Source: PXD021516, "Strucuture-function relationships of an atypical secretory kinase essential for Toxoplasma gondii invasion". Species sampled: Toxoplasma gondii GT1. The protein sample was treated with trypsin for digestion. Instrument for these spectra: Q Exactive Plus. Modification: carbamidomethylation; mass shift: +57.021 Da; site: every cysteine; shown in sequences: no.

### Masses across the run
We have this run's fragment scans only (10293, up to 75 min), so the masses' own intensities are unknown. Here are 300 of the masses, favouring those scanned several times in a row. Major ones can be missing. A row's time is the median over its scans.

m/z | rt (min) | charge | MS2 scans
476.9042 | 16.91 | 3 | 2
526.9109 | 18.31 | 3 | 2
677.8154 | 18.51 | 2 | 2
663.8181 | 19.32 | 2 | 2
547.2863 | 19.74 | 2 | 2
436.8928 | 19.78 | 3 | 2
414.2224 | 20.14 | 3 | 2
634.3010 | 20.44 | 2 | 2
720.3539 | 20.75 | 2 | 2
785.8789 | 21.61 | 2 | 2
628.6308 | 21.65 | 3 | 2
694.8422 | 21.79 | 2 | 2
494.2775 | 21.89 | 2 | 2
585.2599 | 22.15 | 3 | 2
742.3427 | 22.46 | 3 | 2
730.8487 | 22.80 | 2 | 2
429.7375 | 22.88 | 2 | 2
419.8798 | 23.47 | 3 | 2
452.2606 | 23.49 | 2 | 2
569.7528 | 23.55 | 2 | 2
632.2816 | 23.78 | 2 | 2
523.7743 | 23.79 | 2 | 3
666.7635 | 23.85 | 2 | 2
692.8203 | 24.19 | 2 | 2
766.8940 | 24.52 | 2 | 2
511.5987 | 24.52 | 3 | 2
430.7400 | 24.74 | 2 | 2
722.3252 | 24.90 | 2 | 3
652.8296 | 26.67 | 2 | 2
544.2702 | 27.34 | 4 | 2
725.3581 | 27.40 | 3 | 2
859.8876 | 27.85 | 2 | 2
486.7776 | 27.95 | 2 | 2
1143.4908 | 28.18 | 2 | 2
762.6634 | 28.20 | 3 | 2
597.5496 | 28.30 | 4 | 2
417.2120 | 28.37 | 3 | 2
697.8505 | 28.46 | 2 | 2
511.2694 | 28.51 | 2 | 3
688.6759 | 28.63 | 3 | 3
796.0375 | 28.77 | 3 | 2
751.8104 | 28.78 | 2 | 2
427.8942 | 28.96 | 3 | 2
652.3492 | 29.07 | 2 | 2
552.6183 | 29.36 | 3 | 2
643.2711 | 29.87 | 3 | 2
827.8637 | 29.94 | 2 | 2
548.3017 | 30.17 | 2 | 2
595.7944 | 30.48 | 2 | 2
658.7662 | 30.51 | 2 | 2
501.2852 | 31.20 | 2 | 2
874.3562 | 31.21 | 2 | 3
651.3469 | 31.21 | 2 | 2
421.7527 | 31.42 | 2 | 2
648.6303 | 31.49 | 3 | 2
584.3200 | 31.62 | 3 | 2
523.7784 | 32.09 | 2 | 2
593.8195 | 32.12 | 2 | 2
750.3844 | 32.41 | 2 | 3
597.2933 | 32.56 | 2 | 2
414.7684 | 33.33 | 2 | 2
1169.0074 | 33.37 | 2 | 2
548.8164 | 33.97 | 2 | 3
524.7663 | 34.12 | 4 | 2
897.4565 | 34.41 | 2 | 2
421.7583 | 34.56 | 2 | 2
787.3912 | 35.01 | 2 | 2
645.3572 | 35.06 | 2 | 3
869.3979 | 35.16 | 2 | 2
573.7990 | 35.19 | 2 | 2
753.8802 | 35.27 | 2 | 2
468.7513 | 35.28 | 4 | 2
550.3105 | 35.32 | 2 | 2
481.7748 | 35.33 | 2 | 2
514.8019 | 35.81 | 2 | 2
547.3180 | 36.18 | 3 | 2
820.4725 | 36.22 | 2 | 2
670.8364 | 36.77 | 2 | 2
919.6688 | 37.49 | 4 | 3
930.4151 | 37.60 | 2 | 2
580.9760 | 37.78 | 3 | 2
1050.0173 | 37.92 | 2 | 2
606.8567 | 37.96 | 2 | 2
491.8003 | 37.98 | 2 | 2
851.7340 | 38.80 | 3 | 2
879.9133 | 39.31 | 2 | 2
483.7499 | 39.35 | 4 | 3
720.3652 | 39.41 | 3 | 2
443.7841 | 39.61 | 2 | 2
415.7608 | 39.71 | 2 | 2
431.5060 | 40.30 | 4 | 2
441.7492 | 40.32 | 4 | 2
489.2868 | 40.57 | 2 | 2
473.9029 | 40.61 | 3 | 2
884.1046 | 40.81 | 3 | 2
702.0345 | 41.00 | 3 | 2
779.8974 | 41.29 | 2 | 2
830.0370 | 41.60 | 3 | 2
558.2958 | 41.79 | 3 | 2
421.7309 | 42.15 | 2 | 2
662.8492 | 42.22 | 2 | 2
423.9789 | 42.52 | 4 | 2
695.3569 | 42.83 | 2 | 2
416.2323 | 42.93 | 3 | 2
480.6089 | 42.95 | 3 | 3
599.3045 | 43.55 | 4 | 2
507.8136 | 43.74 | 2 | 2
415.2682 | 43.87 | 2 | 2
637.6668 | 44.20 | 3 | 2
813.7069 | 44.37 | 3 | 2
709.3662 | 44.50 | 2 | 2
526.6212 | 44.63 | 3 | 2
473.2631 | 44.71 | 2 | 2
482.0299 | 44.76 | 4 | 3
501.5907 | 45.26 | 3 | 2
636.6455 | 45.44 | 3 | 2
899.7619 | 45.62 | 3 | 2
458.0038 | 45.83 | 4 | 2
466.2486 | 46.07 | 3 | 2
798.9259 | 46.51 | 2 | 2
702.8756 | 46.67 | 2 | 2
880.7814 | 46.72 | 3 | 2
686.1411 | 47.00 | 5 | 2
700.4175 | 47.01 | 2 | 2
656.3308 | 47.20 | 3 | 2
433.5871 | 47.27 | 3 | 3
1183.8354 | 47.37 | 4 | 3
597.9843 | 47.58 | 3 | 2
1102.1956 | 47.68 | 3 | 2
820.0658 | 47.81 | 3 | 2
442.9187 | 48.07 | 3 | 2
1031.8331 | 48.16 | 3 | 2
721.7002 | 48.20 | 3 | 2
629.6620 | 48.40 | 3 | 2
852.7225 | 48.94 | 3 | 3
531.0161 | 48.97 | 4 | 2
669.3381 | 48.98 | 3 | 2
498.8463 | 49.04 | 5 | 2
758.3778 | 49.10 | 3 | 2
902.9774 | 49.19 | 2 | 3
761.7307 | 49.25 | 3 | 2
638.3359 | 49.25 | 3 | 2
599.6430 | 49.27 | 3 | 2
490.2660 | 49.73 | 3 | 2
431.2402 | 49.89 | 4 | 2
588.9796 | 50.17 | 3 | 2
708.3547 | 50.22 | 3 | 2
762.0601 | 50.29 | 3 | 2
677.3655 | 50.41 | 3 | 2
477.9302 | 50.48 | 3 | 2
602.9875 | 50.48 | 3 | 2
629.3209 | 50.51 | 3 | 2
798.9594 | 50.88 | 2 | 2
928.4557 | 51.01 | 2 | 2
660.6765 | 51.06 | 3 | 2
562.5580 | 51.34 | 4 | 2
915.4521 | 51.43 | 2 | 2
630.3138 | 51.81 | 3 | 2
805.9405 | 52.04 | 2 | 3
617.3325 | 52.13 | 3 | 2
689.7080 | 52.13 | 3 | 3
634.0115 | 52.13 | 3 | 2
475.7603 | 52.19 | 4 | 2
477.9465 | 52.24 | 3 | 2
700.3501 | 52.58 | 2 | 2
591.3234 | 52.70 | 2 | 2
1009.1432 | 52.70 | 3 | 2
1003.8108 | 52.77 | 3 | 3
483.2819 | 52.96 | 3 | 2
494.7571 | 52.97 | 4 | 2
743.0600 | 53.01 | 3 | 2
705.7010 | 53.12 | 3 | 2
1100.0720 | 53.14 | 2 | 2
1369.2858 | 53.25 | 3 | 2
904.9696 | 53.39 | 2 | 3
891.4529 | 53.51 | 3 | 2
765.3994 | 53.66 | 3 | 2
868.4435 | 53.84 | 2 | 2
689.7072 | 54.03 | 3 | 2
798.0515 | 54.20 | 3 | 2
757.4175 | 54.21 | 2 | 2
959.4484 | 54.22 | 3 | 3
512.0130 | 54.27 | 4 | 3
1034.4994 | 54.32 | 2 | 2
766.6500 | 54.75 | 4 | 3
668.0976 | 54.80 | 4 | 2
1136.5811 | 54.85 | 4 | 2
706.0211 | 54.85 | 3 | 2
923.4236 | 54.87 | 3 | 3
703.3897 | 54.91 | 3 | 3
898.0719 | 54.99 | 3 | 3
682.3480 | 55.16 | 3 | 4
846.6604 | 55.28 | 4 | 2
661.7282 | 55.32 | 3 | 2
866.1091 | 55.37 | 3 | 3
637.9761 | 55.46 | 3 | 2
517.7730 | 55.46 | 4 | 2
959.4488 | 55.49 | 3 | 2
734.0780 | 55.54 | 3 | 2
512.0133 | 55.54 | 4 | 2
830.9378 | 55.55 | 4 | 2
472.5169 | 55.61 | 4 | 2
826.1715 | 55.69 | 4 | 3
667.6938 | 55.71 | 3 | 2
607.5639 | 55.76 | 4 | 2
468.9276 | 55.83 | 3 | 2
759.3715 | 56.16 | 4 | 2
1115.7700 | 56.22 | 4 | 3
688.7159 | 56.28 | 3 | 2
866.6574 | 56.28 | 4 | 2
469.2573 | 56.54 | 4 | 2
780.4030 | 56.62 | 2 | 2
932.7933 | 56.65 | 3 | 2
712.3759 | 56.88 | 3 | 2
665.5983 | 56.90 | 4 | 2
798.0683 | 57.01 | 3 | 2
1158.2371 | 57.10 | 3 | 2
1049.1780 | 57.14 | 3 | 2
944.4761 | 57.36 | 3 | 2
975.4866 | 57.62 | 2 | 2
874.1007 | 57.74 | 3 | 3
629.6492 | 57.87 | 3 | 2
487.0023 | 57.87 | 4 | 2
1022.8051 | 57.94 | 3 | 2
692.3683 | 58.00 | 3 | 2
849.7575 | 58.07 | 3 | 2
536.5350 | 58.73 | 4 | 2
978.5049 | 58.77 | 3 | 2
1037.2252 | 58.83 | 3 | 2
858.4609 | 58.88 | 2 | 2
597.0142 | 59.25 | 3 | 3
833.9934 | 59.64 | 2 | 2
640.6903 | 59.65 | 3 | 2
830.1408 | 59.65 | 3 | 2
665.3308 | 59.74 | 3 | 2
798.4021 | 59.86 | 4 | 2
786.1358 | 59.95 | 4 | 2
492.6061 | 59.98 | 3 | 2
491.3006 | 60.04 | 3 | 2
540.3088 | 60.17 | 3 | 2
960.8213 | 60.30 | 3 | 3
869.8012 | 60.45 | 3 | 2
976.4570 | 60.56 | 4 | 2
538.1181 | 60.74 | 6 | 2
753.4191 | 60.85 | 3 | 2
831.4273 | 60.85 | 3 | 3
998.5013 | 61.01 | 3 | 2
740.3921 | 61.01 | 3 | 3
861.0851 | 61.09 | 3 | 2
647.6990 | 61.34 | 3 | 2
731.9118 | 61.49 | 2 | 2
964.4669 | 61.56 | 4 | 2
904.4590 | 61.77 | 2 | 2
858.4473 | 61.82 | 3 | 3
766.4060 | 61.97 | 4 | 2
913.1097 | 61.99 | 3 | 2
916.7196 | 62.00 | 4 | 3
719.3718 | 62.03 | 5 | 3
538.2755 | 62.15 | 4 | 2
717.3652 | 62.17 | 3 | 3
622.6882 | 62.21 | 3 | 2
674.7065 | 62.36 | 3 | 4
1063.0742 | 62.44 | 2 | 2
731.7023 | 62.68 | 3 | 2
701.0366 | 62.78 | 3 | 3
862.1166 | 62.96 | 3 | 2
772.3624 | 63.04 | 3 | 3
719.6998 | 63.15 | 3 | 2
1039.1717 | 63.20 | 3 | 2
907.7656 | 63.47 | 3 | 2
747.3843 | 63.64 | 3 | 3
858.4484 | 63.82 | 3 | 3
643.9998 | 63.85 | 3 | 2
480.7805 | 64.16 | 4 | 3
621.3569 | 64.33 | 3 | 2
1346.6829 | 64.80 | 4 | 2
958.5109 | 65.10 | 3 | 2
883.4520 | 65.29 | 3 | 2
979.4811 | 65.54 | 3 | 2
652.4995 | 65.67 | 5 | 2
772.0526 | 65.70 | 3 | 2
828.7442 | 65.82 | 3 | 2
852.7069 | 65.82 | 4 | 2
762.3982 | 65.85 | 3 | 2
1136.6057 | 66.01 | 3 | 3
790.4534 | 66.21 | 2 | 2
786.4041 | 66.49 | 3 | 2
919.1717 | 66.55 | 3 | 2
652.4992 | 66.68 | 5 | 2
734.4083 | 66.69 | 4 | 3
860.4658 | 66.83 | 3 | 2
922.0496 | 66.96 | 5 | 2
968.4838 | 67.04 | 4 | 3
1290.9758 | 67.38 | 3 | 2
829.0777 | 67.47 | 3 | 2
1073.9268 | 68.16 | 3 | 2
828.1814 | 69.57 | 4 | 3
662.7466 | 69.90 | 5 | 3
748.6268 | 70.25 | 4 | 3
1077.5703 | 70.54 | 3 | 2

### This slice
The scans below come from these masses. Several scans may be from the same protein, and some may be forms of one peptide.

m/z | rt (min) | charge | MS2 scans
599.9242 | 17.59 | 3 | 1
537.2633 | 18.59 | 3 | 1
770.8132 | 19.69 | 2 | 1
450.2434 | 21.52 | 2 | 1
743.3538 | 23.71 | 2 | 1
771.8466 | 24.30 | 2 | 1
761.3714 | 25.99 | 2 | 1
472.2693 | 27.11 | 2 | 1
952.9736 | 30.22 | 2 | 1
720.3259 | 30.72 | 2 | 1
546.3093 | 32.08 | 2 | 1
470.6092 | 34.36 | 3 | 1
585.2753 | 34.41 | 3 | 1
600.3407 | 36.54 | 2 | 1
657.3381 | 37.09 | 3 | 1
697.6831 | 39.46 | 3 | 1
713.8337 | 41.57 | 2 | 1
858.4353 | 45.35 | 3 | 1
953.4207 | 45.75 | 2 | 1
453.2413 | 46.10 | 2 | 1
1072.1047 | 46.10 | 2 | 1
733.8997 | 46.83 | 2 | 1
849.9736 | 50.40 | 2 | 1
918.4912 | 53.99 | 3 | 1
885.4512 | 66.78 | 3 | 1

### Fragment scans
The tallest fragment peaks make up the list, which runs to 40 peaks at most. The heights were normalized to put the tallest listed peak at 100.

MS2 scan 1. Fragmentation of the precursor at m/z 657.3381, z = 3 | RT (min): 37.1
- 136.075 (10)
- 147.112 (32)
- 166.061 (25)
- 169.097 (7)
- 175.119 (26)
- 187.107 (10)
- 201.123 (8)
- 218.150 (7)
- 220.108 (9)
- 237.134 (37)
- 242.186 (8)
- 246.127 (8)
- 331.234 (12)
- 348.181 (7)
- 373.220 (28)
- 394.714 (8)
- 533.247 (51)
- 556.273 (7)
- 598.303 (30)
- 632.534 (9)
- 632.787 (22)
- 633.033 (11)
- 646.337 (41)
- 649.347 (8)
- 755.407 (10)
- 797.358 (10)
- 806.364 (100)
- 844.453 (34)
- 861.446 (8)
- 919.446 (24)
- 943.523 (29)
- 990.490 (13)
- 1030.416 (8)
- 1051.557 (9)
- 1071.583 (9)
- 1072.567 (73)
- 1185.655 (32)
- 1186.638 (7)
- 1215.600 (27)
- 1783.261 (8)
Fragment ions: y1 175.119; y3 373.220; y4 533.247; y5 646.337; y6 806.364; y7 919.446; y8 990.490; y10 1215.600; b5 556.273; b7 755.407; b10 1051.557; a2 187.107; int. AP 169.097; int. LK 242.186
Proposed peptide: VDNNLKAPQALCLCPTR - 99%

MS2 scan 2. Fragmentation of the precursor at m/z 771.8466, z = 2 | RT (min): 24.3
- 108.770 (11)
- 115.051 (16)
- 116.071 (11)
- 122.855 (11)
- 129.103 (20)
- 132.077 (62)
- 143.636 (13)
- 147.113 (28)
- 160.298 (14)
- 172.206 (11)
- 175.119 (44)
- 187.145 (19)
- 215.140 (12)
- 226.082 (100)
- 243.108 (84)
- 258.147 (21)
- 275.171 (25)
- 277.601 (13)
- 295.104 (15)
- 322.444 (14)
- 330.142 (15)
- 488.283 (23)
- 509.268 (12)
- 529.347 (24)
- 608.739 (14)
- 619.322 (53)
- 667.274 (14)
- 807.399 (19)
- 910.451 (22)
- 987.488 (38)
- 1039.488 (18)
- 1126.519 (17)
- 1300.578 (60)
Fragment ions: y1 147.113; y2 275.171; y4 488.283; y5 619.322; y7 910.451; y8 1039.488; y9 1126.519; y11 1300.578; b2 243.108; b3 330.142; y1-H2O 129.103; y2-NH3 258.147; b2-NH3 226.082
Proposed peptide: NQSSSEYQMNVQK - 99%

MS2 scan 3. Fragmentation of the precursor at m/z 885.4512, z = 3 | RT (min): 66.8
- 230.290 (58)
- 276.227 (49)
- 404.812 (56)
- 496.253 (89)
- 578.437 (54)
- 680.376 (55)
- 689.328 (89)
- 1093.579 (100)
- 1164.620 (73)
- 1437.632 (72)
Fragment ions: y4 496.253; y6 680.376; y10 1093.579; y11 1164.620; b13 2+ 689.328
Proposed peptide: MHPWAADPETIGALAATQLAIFSSR - 60%; else none of these - 40%

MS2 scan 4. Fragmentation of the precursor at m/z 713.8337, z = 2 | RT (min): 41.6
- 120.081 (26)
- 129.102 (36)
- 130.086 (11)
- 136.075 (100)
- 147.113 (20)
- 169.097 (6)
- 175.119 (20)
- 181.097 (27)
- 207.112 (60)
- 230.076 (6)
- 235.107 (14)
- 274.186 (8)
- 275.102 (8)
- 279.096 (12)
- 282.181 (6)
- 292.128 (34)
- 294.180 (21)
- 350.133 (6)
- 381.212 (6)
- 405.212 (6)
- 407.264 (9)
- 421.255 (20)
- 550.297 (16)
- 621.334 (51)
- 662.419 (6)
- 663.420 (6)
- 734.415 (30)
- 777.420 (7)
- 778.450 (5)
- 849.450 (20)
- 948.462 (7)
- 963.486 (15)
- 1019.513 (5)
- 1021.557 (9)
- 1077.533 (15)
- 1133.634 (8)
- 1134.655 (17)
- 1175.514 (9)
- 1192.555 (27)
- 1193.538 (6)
Fragment ions: y1 175.119; y2 274.186; y3 421.255; y4 550.297; y5 621.334; y6 734.415; y7 849.450; y8 963.486; y9 1077.533; y10 1192.555; b2 235.107; b3 350.133; a2 207.112; int. DN 230.076; int. YD 279.096; immonium F 120.081; immonium Y 136.075
Proposed peptide: AYDNNDIAEFVR - 99%

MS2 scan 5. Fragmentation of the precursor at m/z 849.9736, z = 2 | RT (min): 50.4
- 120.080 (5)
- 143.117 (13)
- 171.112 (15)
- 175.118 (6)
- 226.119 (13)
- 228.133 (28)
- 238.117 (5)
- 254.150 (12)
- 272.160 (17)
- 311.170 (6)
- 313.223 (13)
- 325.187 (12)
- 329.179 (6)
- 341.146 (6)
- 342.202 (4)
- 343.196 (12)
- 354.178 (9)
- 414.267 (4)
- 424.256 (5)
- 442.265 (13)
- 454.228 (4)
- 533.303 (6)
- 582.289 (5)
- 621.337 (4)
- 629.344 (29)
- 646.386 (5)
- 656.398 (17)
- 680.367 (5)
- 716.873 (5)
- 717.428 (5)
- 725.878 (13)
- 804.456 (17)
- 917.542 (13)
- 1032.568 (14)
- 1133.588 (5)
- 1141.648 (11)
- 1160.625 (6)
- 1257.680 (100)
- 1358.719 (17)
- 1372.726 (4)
Fragment ions: y1 175.118; y5 533.303; y6 646.386; y7 717.428; y8 804.456; y9 917.542; y10 1032.568; y11 1160.625; y12 1257.680; y12 2+ 629.344; y13 1358.719; b2 171.112; b3 228.133; b5 442.265; b5-H2O 424.256; a2 143.117; a5 414.267; int. PQ 226.119; int. GLT-H2O 254.150; int. GLT 272.160; int. PQD 341.146; int. ALTG 343.196; int. PQDL 454.228
Proposed peptide: AVGLTPQDLSALTGVTR - 99%

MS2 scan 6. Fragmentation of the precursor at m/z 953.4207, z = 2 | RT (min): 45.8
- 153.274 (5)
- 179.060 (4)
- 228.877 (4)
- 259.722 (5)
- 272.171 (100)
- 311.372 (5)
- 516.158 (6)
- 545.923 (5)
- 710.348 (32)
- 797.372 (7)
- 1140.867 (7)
Fragment ions: y2 272.171; y6 710.348; y7 797.372; b5-H2O 516.158
Proposed peptide: ESSDDLFDLSSPPEDPR - 60%; else none of these - 40%

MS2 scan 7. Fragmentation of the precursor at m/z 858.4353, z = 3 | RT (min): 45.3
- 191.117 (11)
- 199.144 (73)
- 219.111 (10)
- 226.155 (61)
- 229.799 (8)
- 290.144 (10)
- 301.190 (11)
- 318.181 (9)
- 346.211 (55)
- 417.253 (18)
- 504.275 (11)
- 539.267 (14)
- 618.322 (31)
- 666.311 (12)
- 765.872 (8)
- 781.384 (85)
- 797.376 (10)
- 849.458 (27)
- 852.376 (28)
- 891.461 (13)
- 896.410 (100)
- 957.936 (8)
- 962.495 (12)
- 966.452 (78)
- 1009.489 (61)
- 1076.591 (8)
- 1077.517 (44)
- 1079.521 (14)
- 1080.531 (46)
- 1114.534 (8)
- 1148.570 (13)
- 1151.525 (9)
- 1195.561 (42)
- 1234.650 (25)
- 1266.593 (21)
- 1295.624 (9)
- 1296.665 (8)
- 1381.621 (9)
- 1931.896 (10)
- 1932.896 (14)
Fragment ions: y2 290.144; y4 504.275; y5 618.322; y6 781.384; y7 896.410; y8 1009.489; y9 1080.531; y10 1195.561; y11 1266.593; y12 1381.621; y17 1931.896; y17 2+ 966.452; y20 2+ 1114.534; b2 199.144; b3 346.211; b4 417.253; y17-NH3 2+ 957.936; b20-NH3 2+ 1077.517; int. FA-CO 191.117; int. FA 219.111; int. PK 226.155; int. VFA 318.181; int. PPINED 666.311; y17 isotope 1932.896
Proposed peptide: VVFAPKPPINEDADALDYNTLDR - 99%

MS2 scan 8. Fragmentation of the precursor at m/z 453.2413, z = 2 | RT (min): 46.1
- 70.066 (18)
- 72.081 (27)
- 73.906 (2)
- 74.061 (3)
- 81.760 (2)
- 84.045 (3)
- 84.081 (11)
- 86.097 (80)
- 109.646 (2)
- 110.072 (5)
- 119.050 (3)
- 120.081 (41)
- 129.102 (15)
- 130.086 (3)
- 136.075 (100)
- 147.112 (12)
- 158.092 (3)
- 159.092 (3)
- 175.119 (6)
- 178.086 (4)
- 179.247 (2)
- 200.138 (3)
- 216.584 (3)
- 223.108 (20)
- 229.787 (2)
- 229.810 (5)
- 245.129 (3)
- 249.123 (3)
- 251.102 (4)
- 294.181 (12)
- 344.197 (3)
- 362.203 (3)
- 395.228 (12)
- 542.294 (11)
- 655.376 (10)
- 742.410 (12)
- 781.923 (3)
Fragment ions: y1 147.112; y2 294.181; y3 395.228; y4 542.294; y5 655.376; y6 742.410; b2 251.102; y1-H2O 129.102; y1-NH3 130.086; a2 223.108; int. FT 249.123; int. LFT-H2O 344.197; int. LFT 362.203; immonium T 74.061; immonium K-NH3 84.081; immonium L/I 86.097; immonium F 120.081; immonium Y 136.075
Proposed peptide: YSLFTFK - 99%

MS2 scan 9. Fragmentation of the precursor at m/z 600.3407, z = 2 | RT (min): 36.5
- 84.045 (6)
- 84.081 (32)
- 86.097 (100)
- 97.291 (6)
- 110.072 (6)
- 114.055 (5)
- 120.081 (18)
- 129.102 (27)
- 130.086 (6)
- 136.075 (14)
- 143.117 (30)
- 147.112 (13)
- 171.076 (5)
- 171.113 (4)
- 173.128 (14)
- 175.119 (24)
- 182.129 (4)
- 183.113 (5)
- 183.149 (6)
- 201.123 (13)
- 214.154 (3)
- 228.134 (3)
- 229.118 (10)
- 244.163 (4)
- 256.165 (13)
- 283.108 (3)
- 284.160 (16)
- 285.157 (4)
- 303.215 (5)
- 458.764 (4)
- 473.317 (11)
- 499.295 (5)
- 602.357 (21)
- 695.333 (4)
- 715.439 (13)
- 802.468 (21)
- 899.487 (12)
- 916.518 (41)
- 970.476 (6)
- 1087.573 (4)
Fragment ions: y1 175.119; y2 303.215; y4 473.317; y5 602.357; y6 715.439; y7 802.468; immonium E-H2O 84.045; immonium K-NH3 84.081; immonium L/I 86.097
Proposed peptide: VPNSSLEVAKR - 60%; else VPSNSLEVAKR - 35%
Two adjacent residues could be the other way round.

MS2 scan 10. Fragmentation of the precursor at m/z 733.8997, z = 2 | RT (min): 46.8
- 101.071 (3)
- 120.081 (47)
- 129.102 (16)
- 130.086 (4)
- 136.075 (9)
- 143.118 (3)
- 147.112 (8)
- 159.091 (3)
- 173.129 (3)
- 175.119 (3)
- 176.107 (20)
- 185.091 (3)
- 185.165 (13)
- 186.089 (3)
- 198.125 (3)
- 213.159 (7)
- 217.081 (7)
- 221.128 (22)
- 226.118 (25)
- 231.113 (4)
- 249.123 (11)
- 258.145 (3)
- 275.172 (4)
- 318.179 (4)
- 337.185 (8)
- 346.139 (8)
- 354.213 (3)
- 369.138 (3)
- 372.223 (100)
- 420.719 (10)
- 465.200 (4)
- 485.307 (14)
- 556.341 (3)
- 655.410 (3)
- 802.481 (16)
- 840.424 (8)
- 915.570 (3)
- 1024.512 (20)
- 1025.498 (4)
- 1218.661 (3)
Fragment ions: y1 147.112; y2 275.172; y3 372.223; y4 485.307; y5 556.341; y6 655.410; y7 802.481; y8 915.570; y11 1218.661; b2 249.123; b4 465.200; y1-H2O 129.102; y1-NH3 130.086; y2-NH3 258.145; y3-H2O 354.213; b2-H2O 231.113; b3-H2O 346.139; a2 221.128; int. PQ-CO 198.125; int. TD 217.081; int. PQ 226.118; int. FVA 318.179; immonium Q 101.071; immonium F 120.081
Proposed peptide: FTDTSIFVAIPQK - 99%

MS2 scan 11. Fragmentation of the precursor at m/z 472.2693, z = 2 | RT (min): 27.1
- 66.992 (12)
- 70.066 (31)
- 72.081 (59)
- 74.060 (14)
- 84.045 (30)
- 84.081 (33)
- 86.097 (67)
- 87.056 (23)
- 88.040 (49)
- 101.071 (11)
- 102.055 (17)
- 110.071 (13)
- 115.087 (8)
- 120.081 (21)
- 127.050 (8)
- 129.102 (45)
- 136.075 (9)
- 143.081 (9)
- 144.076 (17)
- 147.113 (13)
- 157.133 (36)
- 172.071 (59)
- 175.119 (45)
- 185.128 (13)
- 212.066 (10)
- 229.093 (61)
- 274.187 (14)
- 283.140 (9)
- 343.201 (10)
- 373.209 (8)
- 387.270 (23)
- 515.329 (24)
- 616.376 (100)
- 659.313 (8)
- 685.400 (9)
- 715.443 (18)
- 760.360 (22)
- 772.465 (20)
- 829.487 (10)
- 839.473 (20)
Fragment ions: y1 175.119; y2 274.187; y3 387.270; y4 515.329; y5 616.376; y6 715.443; y7 772.465; y8 829.487; b2 172.071; b3 229.093; b3-NH3 212.066; a1 87.056; a2 144.076; immonium V 72.081; immonium T 74.060; immonium Q-NH3 84.045; immonium L/I 86.097; immonium Q 101.071
Proposed peptide: NGGVTQLVR - 99%

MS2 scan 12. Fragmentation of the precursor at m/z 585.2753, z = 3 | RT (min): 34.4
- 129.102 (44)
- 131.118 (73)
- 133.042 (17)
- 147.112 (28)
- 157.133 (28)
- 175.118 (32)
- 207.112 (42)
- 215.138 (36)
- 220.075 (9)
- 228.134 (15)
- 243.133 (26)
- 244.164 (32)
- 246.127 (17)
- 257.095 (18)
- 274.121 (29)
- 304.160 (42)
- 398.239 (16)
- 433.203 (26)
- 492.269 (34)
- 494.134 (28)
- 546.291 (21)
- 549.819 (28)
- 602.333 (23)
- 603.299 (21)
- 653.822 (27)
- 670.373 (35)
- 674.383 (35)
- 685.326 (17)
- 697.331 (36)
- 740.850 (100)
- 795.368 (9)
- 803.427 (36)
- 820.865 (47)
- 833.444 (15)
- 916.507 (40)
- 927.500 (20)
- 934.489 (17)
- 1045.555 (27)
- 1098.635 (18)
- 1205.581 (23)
Fragment ions: y1 175.118; y2 304.160; y3 433.203; y4 546.291; y5 674.383; y6 803.427; y7 916.507; y8 1045.555; y9 1205.581; y9 2+ 603.299; y10 2+ 653.822; y11 2+ 697.331; y12 2+ 740.850; y13 2+ 820.865; b2 274.121; a2 246.127; int. EI-CO 215.138; int. EI 243.133; immonium C(cam) 133.042
Proposed peptide: LCSSTCEIEKLEER - 99%

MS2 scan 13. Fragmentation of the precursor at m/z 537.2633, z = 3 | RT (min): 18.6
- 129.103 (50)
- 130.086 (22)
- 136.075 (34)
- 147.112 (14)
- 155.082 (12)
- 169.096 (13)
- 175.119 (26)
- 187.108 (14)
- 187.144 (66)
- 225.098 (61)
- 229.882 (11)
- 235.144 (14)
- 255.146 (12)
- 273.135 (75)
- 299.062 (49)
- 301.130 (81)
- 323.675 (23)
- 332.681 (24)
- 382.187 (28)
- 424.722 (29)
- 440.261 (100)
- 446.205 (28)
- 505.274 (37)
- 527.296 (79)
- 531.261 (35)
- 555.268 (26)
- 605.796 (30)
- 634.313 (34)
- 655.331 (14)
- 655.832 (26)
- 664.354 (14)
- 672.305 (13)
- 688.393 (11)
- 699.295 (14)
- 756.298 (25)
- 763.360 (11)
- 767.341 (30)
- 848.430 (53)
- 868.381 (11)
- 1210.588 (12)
Fragment ions: y1 175.119; y4 440.261; y5 527.296; y6 664.354; y6 2+ 332.681; y8 848.430; y8 2+ 424.722; y11 2+ 555.268; y12 1210.588; y12 2+ 605.796; y13 2+ 655.331; b2 301.130; y2-NH3 255.146; y6-H2O 2+ 323.675; b3-H2O 382.187; a2 273.135; parent-H2O 3+ 531.261; int. PA 169.096; int. SH 225.098; immonium Y 136.075
Proposed peptide: HYVTSSSPSHSPAPR - 99%

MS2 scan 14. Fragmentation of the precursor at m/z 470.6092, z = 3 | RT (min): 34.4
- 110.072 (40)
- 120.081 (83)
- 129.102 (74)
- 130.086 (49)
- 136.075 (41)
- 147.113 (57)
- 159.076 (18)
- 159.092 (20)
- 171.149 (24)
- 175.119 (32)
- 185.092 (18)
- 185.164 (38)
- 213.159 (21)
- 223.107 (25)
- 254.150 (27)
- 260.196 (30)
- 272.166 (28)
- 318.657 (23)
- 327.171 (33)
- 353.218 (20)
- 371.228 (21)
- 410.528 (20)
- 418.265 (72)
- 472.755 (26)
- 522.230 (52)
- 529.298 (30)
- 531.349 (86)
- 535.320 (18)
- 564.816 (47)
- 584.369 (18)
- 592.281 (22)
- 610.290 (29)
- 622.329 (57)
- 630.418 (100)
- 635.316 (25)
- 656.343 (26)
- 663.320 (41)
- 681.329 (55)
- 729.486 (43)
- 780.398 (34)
Fragment ions: y1 147.113; y2 260.196; y4 418.265; y5 531.349; y6 630.418; y7 729.486; b6 610.290; b7 681.329; b8 780.398; y1-H2O 129.102; y1-NH3 130.086; b6-H2O 592.281; b7-H2O 663.320; int. SA 159.076; int. VL-CO 185.164; int. VL 213.159; int. VLSA 371.228; immonium H 110.072
Proposed peptide: LSHANSAVVLSAIK - 99%

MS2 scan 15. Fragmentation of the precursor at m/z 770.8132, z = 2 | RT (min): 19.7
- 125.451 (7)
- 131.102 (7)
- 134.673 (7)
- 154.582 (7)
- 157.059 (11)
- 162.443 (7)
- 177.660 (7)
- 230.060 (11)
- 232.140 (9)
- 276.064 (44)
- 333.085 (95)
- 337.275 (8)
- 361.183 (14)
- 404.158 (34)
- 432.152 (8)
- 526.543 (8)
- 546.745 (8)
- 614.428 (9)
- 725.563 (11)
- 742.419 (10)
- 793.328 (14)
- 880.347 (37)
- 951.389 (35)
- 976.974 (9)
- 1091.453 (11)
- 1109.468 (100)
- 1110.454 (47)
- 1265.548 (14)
Fragment ions: y2 232.140; y3 361.183; y7 793.328; y8 880.347; y9 951.389; y11 1109.468; y13 1265.548; b2 276.064; b3 333.085; b4 432.152; y11-H2O 1091.453; a4 404.158
Proposed peptide: CDGVGTASSETDEGR - 99%

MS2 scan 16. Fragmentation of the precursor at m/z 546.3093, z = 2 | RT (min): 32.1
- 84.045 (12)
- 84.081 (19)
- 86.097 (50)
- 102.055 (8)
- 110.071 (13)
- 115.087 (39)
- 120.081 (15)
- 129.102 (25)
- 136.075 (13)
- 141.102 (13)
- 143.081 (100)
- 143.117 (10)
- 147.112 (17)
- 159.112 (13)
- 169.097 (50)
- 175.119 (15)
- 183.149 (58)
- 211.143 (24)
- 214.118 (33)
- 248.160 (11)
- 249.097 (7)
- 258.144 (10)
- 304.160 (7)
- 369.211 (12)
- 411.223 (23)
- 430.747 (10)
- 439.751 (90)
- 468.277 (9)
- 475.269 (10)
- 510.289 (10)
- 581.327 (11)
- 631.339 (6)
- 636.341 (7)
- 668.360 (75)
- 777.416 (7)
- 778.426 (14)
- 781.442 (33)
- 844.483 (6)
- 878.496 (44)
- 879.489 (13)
Fragment ions: y1 147.112; y2 248.160; y3 411.223; y4 510.289; y5 581.327; y6 668.360; y7 781.442; y8 878.496; y8 2+ 439.751; y9 2+ 475.269; b2 143.081; b3 214.118; y1-H2O 129.102; y8-H2O 2+ 430.747; a2 115.087; int. AP-CO 141.102; int. AP 169.097; int. PL-CO 183.149; int. PL 211.143; int. SAV 258.144; int. APLS 369.211; int. PLSAV 468.277; int. PLSAVY 631.339; immonium K-NH3 84.081; immonium L/I 86.097; immonium Y 136.075
Proposed peptide: AAAPLSAVYTK - 99%

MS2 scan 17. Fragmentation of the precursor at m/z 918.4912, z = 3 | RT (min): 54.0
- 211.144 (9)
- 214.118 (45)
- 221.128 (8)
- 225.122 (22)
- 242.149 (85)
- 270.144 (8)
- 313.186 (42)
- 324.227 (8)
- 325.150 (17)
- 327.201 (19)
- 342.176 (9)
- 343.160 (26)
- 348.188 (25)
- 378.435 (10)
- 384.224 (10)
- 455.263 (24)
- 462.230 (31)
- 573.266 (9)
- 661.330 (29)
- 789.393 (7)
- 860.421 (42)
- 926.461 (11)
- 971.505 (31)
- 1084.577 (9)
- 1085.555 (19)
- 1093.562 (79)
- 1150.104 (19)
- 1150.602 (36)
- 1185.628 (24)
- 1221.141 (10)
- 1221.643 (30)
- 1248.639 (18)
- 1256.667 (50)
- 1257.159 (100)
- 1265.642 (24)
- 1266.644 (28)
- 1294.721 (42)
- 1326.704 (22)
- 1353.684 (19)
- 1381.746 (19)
Fragment ions: y4 348.188; y5 462.230; y7 661.330; y9 860.421; y20 2+ 1093.562; y21 2+ 1150.104; y22 2+ 1185.628; y23 2+ 1221.141; y24 2+ 1256.667; b2 242.149; b3 313.186; b4 384.224; b5 455.263; y6-NH3 573.266; b2-NH3 225.122; int. LP 211.144; int. AAA 214.118; int. LPL 324.227; int. AAAL 327.201; int. QAAA 342.176; y21 2+ isotope 1150.602; y24 2+ isotope 1257.159
Proposed peptide: IQAAALPLIFDRDENLIAQAQNGSGK - 90%

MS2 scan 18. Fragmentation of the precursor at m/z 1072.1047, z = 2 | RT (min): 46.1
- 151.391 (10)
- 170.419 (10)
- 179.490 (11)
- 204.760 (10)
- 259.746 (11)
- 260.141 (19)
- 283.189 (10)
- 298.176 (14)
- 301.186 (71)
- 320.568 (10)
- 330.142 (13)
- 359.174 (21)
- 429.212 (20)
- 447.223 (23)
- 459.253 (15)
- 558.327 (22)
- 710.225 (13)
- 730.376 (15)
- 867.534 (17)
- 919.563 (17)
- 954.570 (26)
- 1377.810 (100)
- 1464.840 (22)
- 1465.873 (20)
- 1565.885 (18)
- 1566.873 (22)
Fragment ions: y3 301.186; y5 459.253; y6 558.327; y9 867.534; y10 954.570; y14 1377.810; y15 1464.840; y16 1565.885; b4-H2O 447.223; int. SPI 298.176
Proposed peptide: VYTTLTSPVVQSPIVVGTPGK - 90%

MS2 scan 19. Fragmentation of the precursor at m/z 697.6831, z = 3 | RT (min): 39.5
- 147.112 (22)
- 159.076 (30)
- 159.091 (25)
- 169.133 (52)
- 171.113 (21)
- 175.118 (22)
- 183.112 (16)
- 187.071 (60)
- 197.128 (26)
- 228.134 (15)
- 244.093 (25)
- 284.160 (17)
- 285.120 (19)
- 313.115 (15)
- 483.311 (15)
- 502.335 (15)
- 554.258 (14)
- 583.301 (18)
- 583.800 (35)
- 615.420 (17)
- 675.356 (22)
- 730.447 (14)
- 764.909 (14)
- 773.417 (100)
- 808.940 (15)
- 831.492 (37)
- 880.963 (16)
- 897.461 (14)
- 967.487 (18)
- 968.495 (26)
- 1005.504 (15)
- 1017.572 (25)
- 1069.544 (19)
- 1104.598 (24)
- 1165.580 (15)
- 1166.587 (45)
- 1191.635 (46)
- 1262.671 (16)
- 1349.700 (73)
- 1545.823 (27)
Fragment ions: y1 147.112; y4 502.335; y5 615.420; y6 730.447; y7 831.492; y8 1017.572; y9 1104.598; y10 1191.635; y11 1262.671; y12 1349.700; y12 2+ 675.356; y14 1545.823; y14 2+ 773.417; y15 2+ 808.940; y17 2+ 880.963; b2 187.071; b3 244.093; y14-NH3 2+ 764.909; b4-H2O 313.115; a2 159.076; int. PV-CO 169.133; int. PV 197.128; int. LN 228.134; int. PVS 284.160; immonium W 159.091
Proposed peptide: ADGSSGAPVSASSWTDLNLKK - 99%

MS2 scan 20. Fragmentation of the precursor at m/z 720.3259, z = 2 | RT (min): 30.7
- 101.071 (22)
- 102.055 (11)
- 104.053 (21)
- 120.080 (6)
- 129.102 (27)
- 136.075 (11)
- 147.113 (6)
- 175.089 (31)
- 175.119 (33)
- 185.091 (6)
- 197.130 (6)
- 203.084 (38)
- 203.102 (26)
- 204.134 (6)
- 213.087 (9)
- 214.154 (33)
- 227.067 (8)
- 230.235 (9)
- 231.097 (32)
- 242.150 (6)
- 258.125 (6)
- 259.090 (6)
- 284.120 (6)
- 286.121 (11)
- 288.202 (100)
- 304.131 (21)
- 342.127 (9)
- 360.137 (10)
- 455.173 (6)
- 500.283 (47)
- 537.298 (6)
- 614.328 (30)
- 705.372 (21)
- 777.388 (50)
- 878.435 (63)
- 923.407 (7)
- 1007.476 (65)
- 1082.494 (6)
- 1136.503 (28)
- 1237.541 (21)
Fragment ions: y1 175.119; y2 288.202; y4 500.283; y5 614.328; y6 777.388; y7 878.435; y8 1007.476; b2 203.084; b3 304.131; b3-H2O 286.121; a2 175.089; int. PD-CO 185.091; int. TE-CO 203.102; int. PD 213.087; int. TE 231.097; int. EE 259.090; int. TEE-H2O 342.127; int. TEE 360.137; immonium E 102.055; immonium M 104.053; immonium Y 136.075
Proposed peptide: MATEETYNPDLR - 99%

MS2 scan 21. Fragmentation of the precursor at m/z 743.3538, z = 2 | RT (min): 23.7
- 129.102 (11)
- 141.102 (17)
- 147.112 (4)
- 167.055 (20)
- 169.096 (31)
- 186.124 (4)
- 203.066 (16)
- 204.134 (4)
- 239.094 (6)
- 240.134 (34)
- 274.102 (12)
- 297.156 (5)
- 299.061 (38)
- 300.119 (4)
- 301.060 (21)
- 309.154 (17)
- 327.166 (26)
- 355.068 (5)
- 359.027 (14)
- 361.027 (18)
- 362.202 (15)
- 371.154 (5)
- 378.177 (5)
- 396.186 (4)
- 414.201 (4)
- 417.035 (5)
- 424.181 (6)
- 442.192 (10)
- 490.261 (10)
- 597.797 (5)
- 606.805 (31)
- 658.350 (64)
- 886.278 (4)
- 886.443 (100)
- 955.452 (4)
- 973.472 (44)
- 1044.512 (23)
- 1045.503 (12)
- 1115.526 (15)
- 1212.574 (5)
Fragment ions: y1 147.112; y2 204.134; y4 362.202; y5 490.261; y7 658.350; y9 886.443; y10 973.472; y11 1044.512; y13 2+ 606.805; b2 203.066; b3 274.102; b4 371.154; b5 442.192; y1-H2O 129.102; y2-H2O 186.124; y13-H2O 2+ 597.797; b5-H2O 424.181; int. AP-CO 141.102; int. AP 169.096; int. APA 240.134; int. PAQ 297.156; int. PAAS 327.166
Proposed peptide: SDAPAASPMPAQGTGK - 99%

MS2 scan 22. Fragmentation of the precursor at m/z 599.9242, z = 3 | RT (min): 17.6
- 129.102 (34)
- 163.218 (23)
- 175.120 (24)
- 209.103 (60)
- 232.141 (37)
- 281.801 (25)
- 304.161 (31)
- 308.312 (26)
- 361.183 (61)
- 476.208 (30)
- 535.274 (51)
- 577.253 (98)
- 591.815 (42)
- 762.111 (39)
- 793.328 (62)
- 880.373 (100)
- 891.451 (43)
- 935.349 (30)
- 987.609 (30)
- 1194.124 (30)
Relative to scan 15, the neutral mass is about 257.14 Da heavier. Shared peaks include that scan's y2, y3 and y7.
Fragment ions: y1 175.120; y2 232.141; y3 361.183; y4 476.208; y5 577.253; y7 793.328; y8 880.373
Proposed peptide: EKCDGVGTASSETDEGR - 90%

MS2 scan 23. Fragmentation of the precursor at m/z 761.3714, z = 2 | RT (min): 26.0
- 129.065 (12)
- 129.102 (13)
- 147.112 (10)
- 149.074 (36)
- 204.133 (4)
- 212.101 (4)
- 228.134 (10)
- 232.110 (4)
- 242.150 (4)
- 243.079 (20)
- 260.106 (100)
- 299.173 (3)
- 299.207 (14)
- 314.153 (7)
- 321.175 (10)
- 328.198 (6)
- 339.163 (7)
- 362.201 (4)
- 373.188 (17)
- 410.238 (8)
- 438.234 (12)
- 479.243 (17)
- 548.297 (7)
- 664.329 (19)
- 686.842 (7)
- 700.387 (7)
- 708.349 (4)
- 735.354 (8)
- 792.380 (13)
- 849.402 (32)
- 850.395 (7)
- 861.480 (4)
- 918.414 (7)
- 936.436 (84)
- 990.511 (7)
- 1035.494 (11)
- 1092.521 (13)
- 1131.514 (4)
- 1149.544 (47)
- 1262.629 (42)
Fragment ions: y1 147.112; y3 321.175; y5 479.243; y7 664.329; y8 735.354; y9 792.380; y10 849.402; y11 936.436; y12 1035.494; y13 1092.521; y14 1149.544; y15 1262.629; b2 260.106; b3 373.188; y1-H2O 129.102; y11-H2O 918.414; y16-H2O 2+ 686.842; b2-NH3 243.079; a2 232.110; int. GA 129.065; int. LGG 228.134; int. QL 242.150; int. QLG 299.173
Proposed peptide: MQLGGVSGGAGQGTSSK - 99%

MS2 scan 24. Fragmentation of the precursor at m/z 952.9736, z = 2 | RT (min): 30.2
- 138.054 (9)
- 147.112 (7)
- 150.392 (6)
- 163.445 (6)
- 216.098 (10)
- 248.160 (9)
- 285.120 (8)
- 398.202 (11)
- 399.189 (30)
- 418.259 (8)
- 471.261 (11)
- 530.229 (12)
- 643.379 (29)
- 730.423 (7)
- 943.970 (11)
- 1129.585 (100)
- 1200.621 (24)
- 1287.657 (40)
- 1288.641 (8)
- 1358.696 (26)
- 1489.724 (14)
Fragment ions: y1 147.112; y2 248.160; y4 418.259; y6 643.379; y7 730.423; y11 1129.585; y12 1200.621; y13 1287.657; y14 1358.696; y15 1489.724; b2 216.098; b3-H2O 285.120; b4-H2O 398.202; b4-NH3 399.189; b5-NH3 530.229; parent-H2O 2+ 943.970
Proposed peptide: QSSLMASAPSSQSPQAVTK - 99%

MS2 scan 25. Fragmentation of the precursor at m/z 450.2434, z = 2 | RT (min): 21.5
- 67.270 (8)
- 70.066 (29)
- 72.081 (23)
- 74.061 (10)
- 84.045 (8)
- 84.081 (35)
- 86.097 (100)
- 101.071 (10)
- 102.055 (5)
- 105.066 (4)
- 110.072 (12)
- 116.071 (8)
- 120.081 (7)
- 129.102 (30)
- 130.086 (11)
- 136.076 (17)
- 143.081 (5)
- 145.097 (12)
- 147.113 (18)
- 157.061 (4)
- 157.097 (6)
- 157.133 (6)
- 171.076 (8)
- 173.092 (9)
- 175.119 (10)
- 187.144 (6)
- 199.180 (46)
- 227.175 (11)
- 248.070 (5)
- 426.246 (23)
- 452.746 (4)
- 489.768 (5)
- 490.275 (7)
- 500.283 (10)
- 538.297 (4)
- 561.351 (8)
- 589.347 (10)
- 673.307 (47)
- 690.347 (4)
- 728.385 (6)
Fragment ions: y1 175.119; y4 426.246; y6 673.307; b2 227.175; a2 199.180; int. SC 248.070; immonium P 70.066; immonium L/I 86.097
Proposed peptide: IISCPPGR - 90%

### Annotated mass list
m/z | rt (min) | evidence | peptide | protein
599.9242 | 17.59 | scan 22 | EKCDGVGTASSETDEGR | Perforin-like protein PLP1 (S7UUF6)
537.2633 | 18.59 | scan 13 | HYVTSSSPSHSPAPR | Uncharacterized protein (S7V2A2)
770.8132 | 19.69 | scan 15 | CDGVGTASSETDEGR | Perforin-like protein PLP1 (S7UUF6)
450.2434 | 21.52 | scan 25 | IISCPPGR | Perforin-like protein PLP1 (S7UUF6)
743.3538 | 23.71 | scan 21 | SDAPAASPMPAQGTGK | RNA helicase (A0A125YVU2)
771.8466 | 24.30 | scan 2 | NQSSSEYQMNVQK | Perforin-like protein PLP1 (S7UUF6)
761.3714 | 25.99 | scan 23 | MQLGGVSGGAGQGTSSK | Perforin-like protein PLP1 (S7UUF6)
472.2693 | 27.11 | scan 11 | NGGVTQLVR | ARM repeats containing protein (A0A125YNN4)
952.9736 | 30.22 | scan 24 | QSSLMASAPSSQSPQAVTK | AP complex subunit beta (S7URG1)
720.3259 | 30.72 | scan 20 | MATEETYNPDLR | AP complex subunit beta (S7URG1)
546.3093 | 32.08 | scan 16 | AAAPLSAVYTK | Perforin-like protein PLP1 (S7UUF6)
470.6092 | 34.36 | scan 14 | LSHANSAVVLSAIK | AP complex subunit beta (S7URG1)
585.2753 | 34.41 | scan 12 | LCSSTCEIEKLEER | ARM repeats containing protein (A0A125YNN4)
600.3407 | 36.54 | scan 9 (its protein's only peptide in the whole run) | VPNSSLEVAKR (uncertain) | Glyoxalase family protein (S7USC0), if the peptide is right (rests on one peptide)
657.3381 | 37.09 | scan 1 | VDNNLKAPQALCLCPTR | RNA helicase (A0A125YVU2)
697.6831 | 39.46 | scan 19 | ADGSSGAPVSASSWTDLNLKK | RNA helicase (A0A125YVU2)
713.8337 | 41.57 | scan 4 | AYDNNDIAEFVR | ARM repeats containing protein (A0A125YNN4)
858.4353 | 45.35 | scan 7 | VVFAPKPPINEDADALDYNTLDR | AP complex subunit beta (S7URG1)
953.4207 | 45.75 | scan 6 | ESSDDLFDLSSPPEDPR (uncertain) | AP complex subunit beta (S7URG1), if the peptide is right
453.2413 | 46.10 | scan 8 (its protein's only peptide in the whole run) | YSLFTFK | Putative mrna cleavage factor family protein (S7ULL7) (rests on one peptide)
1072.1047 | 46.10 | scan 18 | VYTTLTSPVVQSPIVVGTPGK | RNA helicase (A0A125YVU2)
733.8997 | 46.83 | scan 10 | FTDTSIFVAIPQK | RNA helicase (A0A125YVU2)
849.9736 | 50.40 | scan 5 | AVGLTPQDLSALTGVTR | Perforin-like protein PLP1 (S7UUF6)
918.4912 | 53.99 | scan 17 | IQAAALPLIFDRDENLIAQAQNGSGK | RNA helicase (A0A125YVU2)
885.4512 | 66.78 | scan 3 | MHPWAADPETIGALAATQLAIFSSR (uncertain) | ARM repeats containing protein (A0A125YNN4), if the peptide is right

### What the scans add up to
- Scans 1, 10, 17, 18, 19 and 21: 6 peptides of RNA helicase (TGGT1_220860, A0A125YVU2). These scans cover residues 113-133, 150-175, 187-203, 219-247 and 250-270 of its 602 residues.
- Scans 2, 5, 15, 16, 22, 23 and 25: 7 peptides of Perforin-like protein PLP1 (TGGT1_204130, S7UUF6). These scans cover residues 459-469, 713-729, 731-743, 805-821 and 871-895 of its 1161 residues.
- Scans 4, 11 and 12: 3 peptides of ARM repeats containing protein (TGGT1_261440, A0A125YNN4). These scans cover residues 47-72 and 194-202 of its 274 residues. Scan 3 may belong here too.
- Scans 7, 14, 20 and 24: 4 peptides of AP complex subunit beta (TGGT1_240870, S7URG1). These scans cover residues 251-264, 511-522, 542-564 and 831-849 of its 924 residues. Scan 6 may belong here too.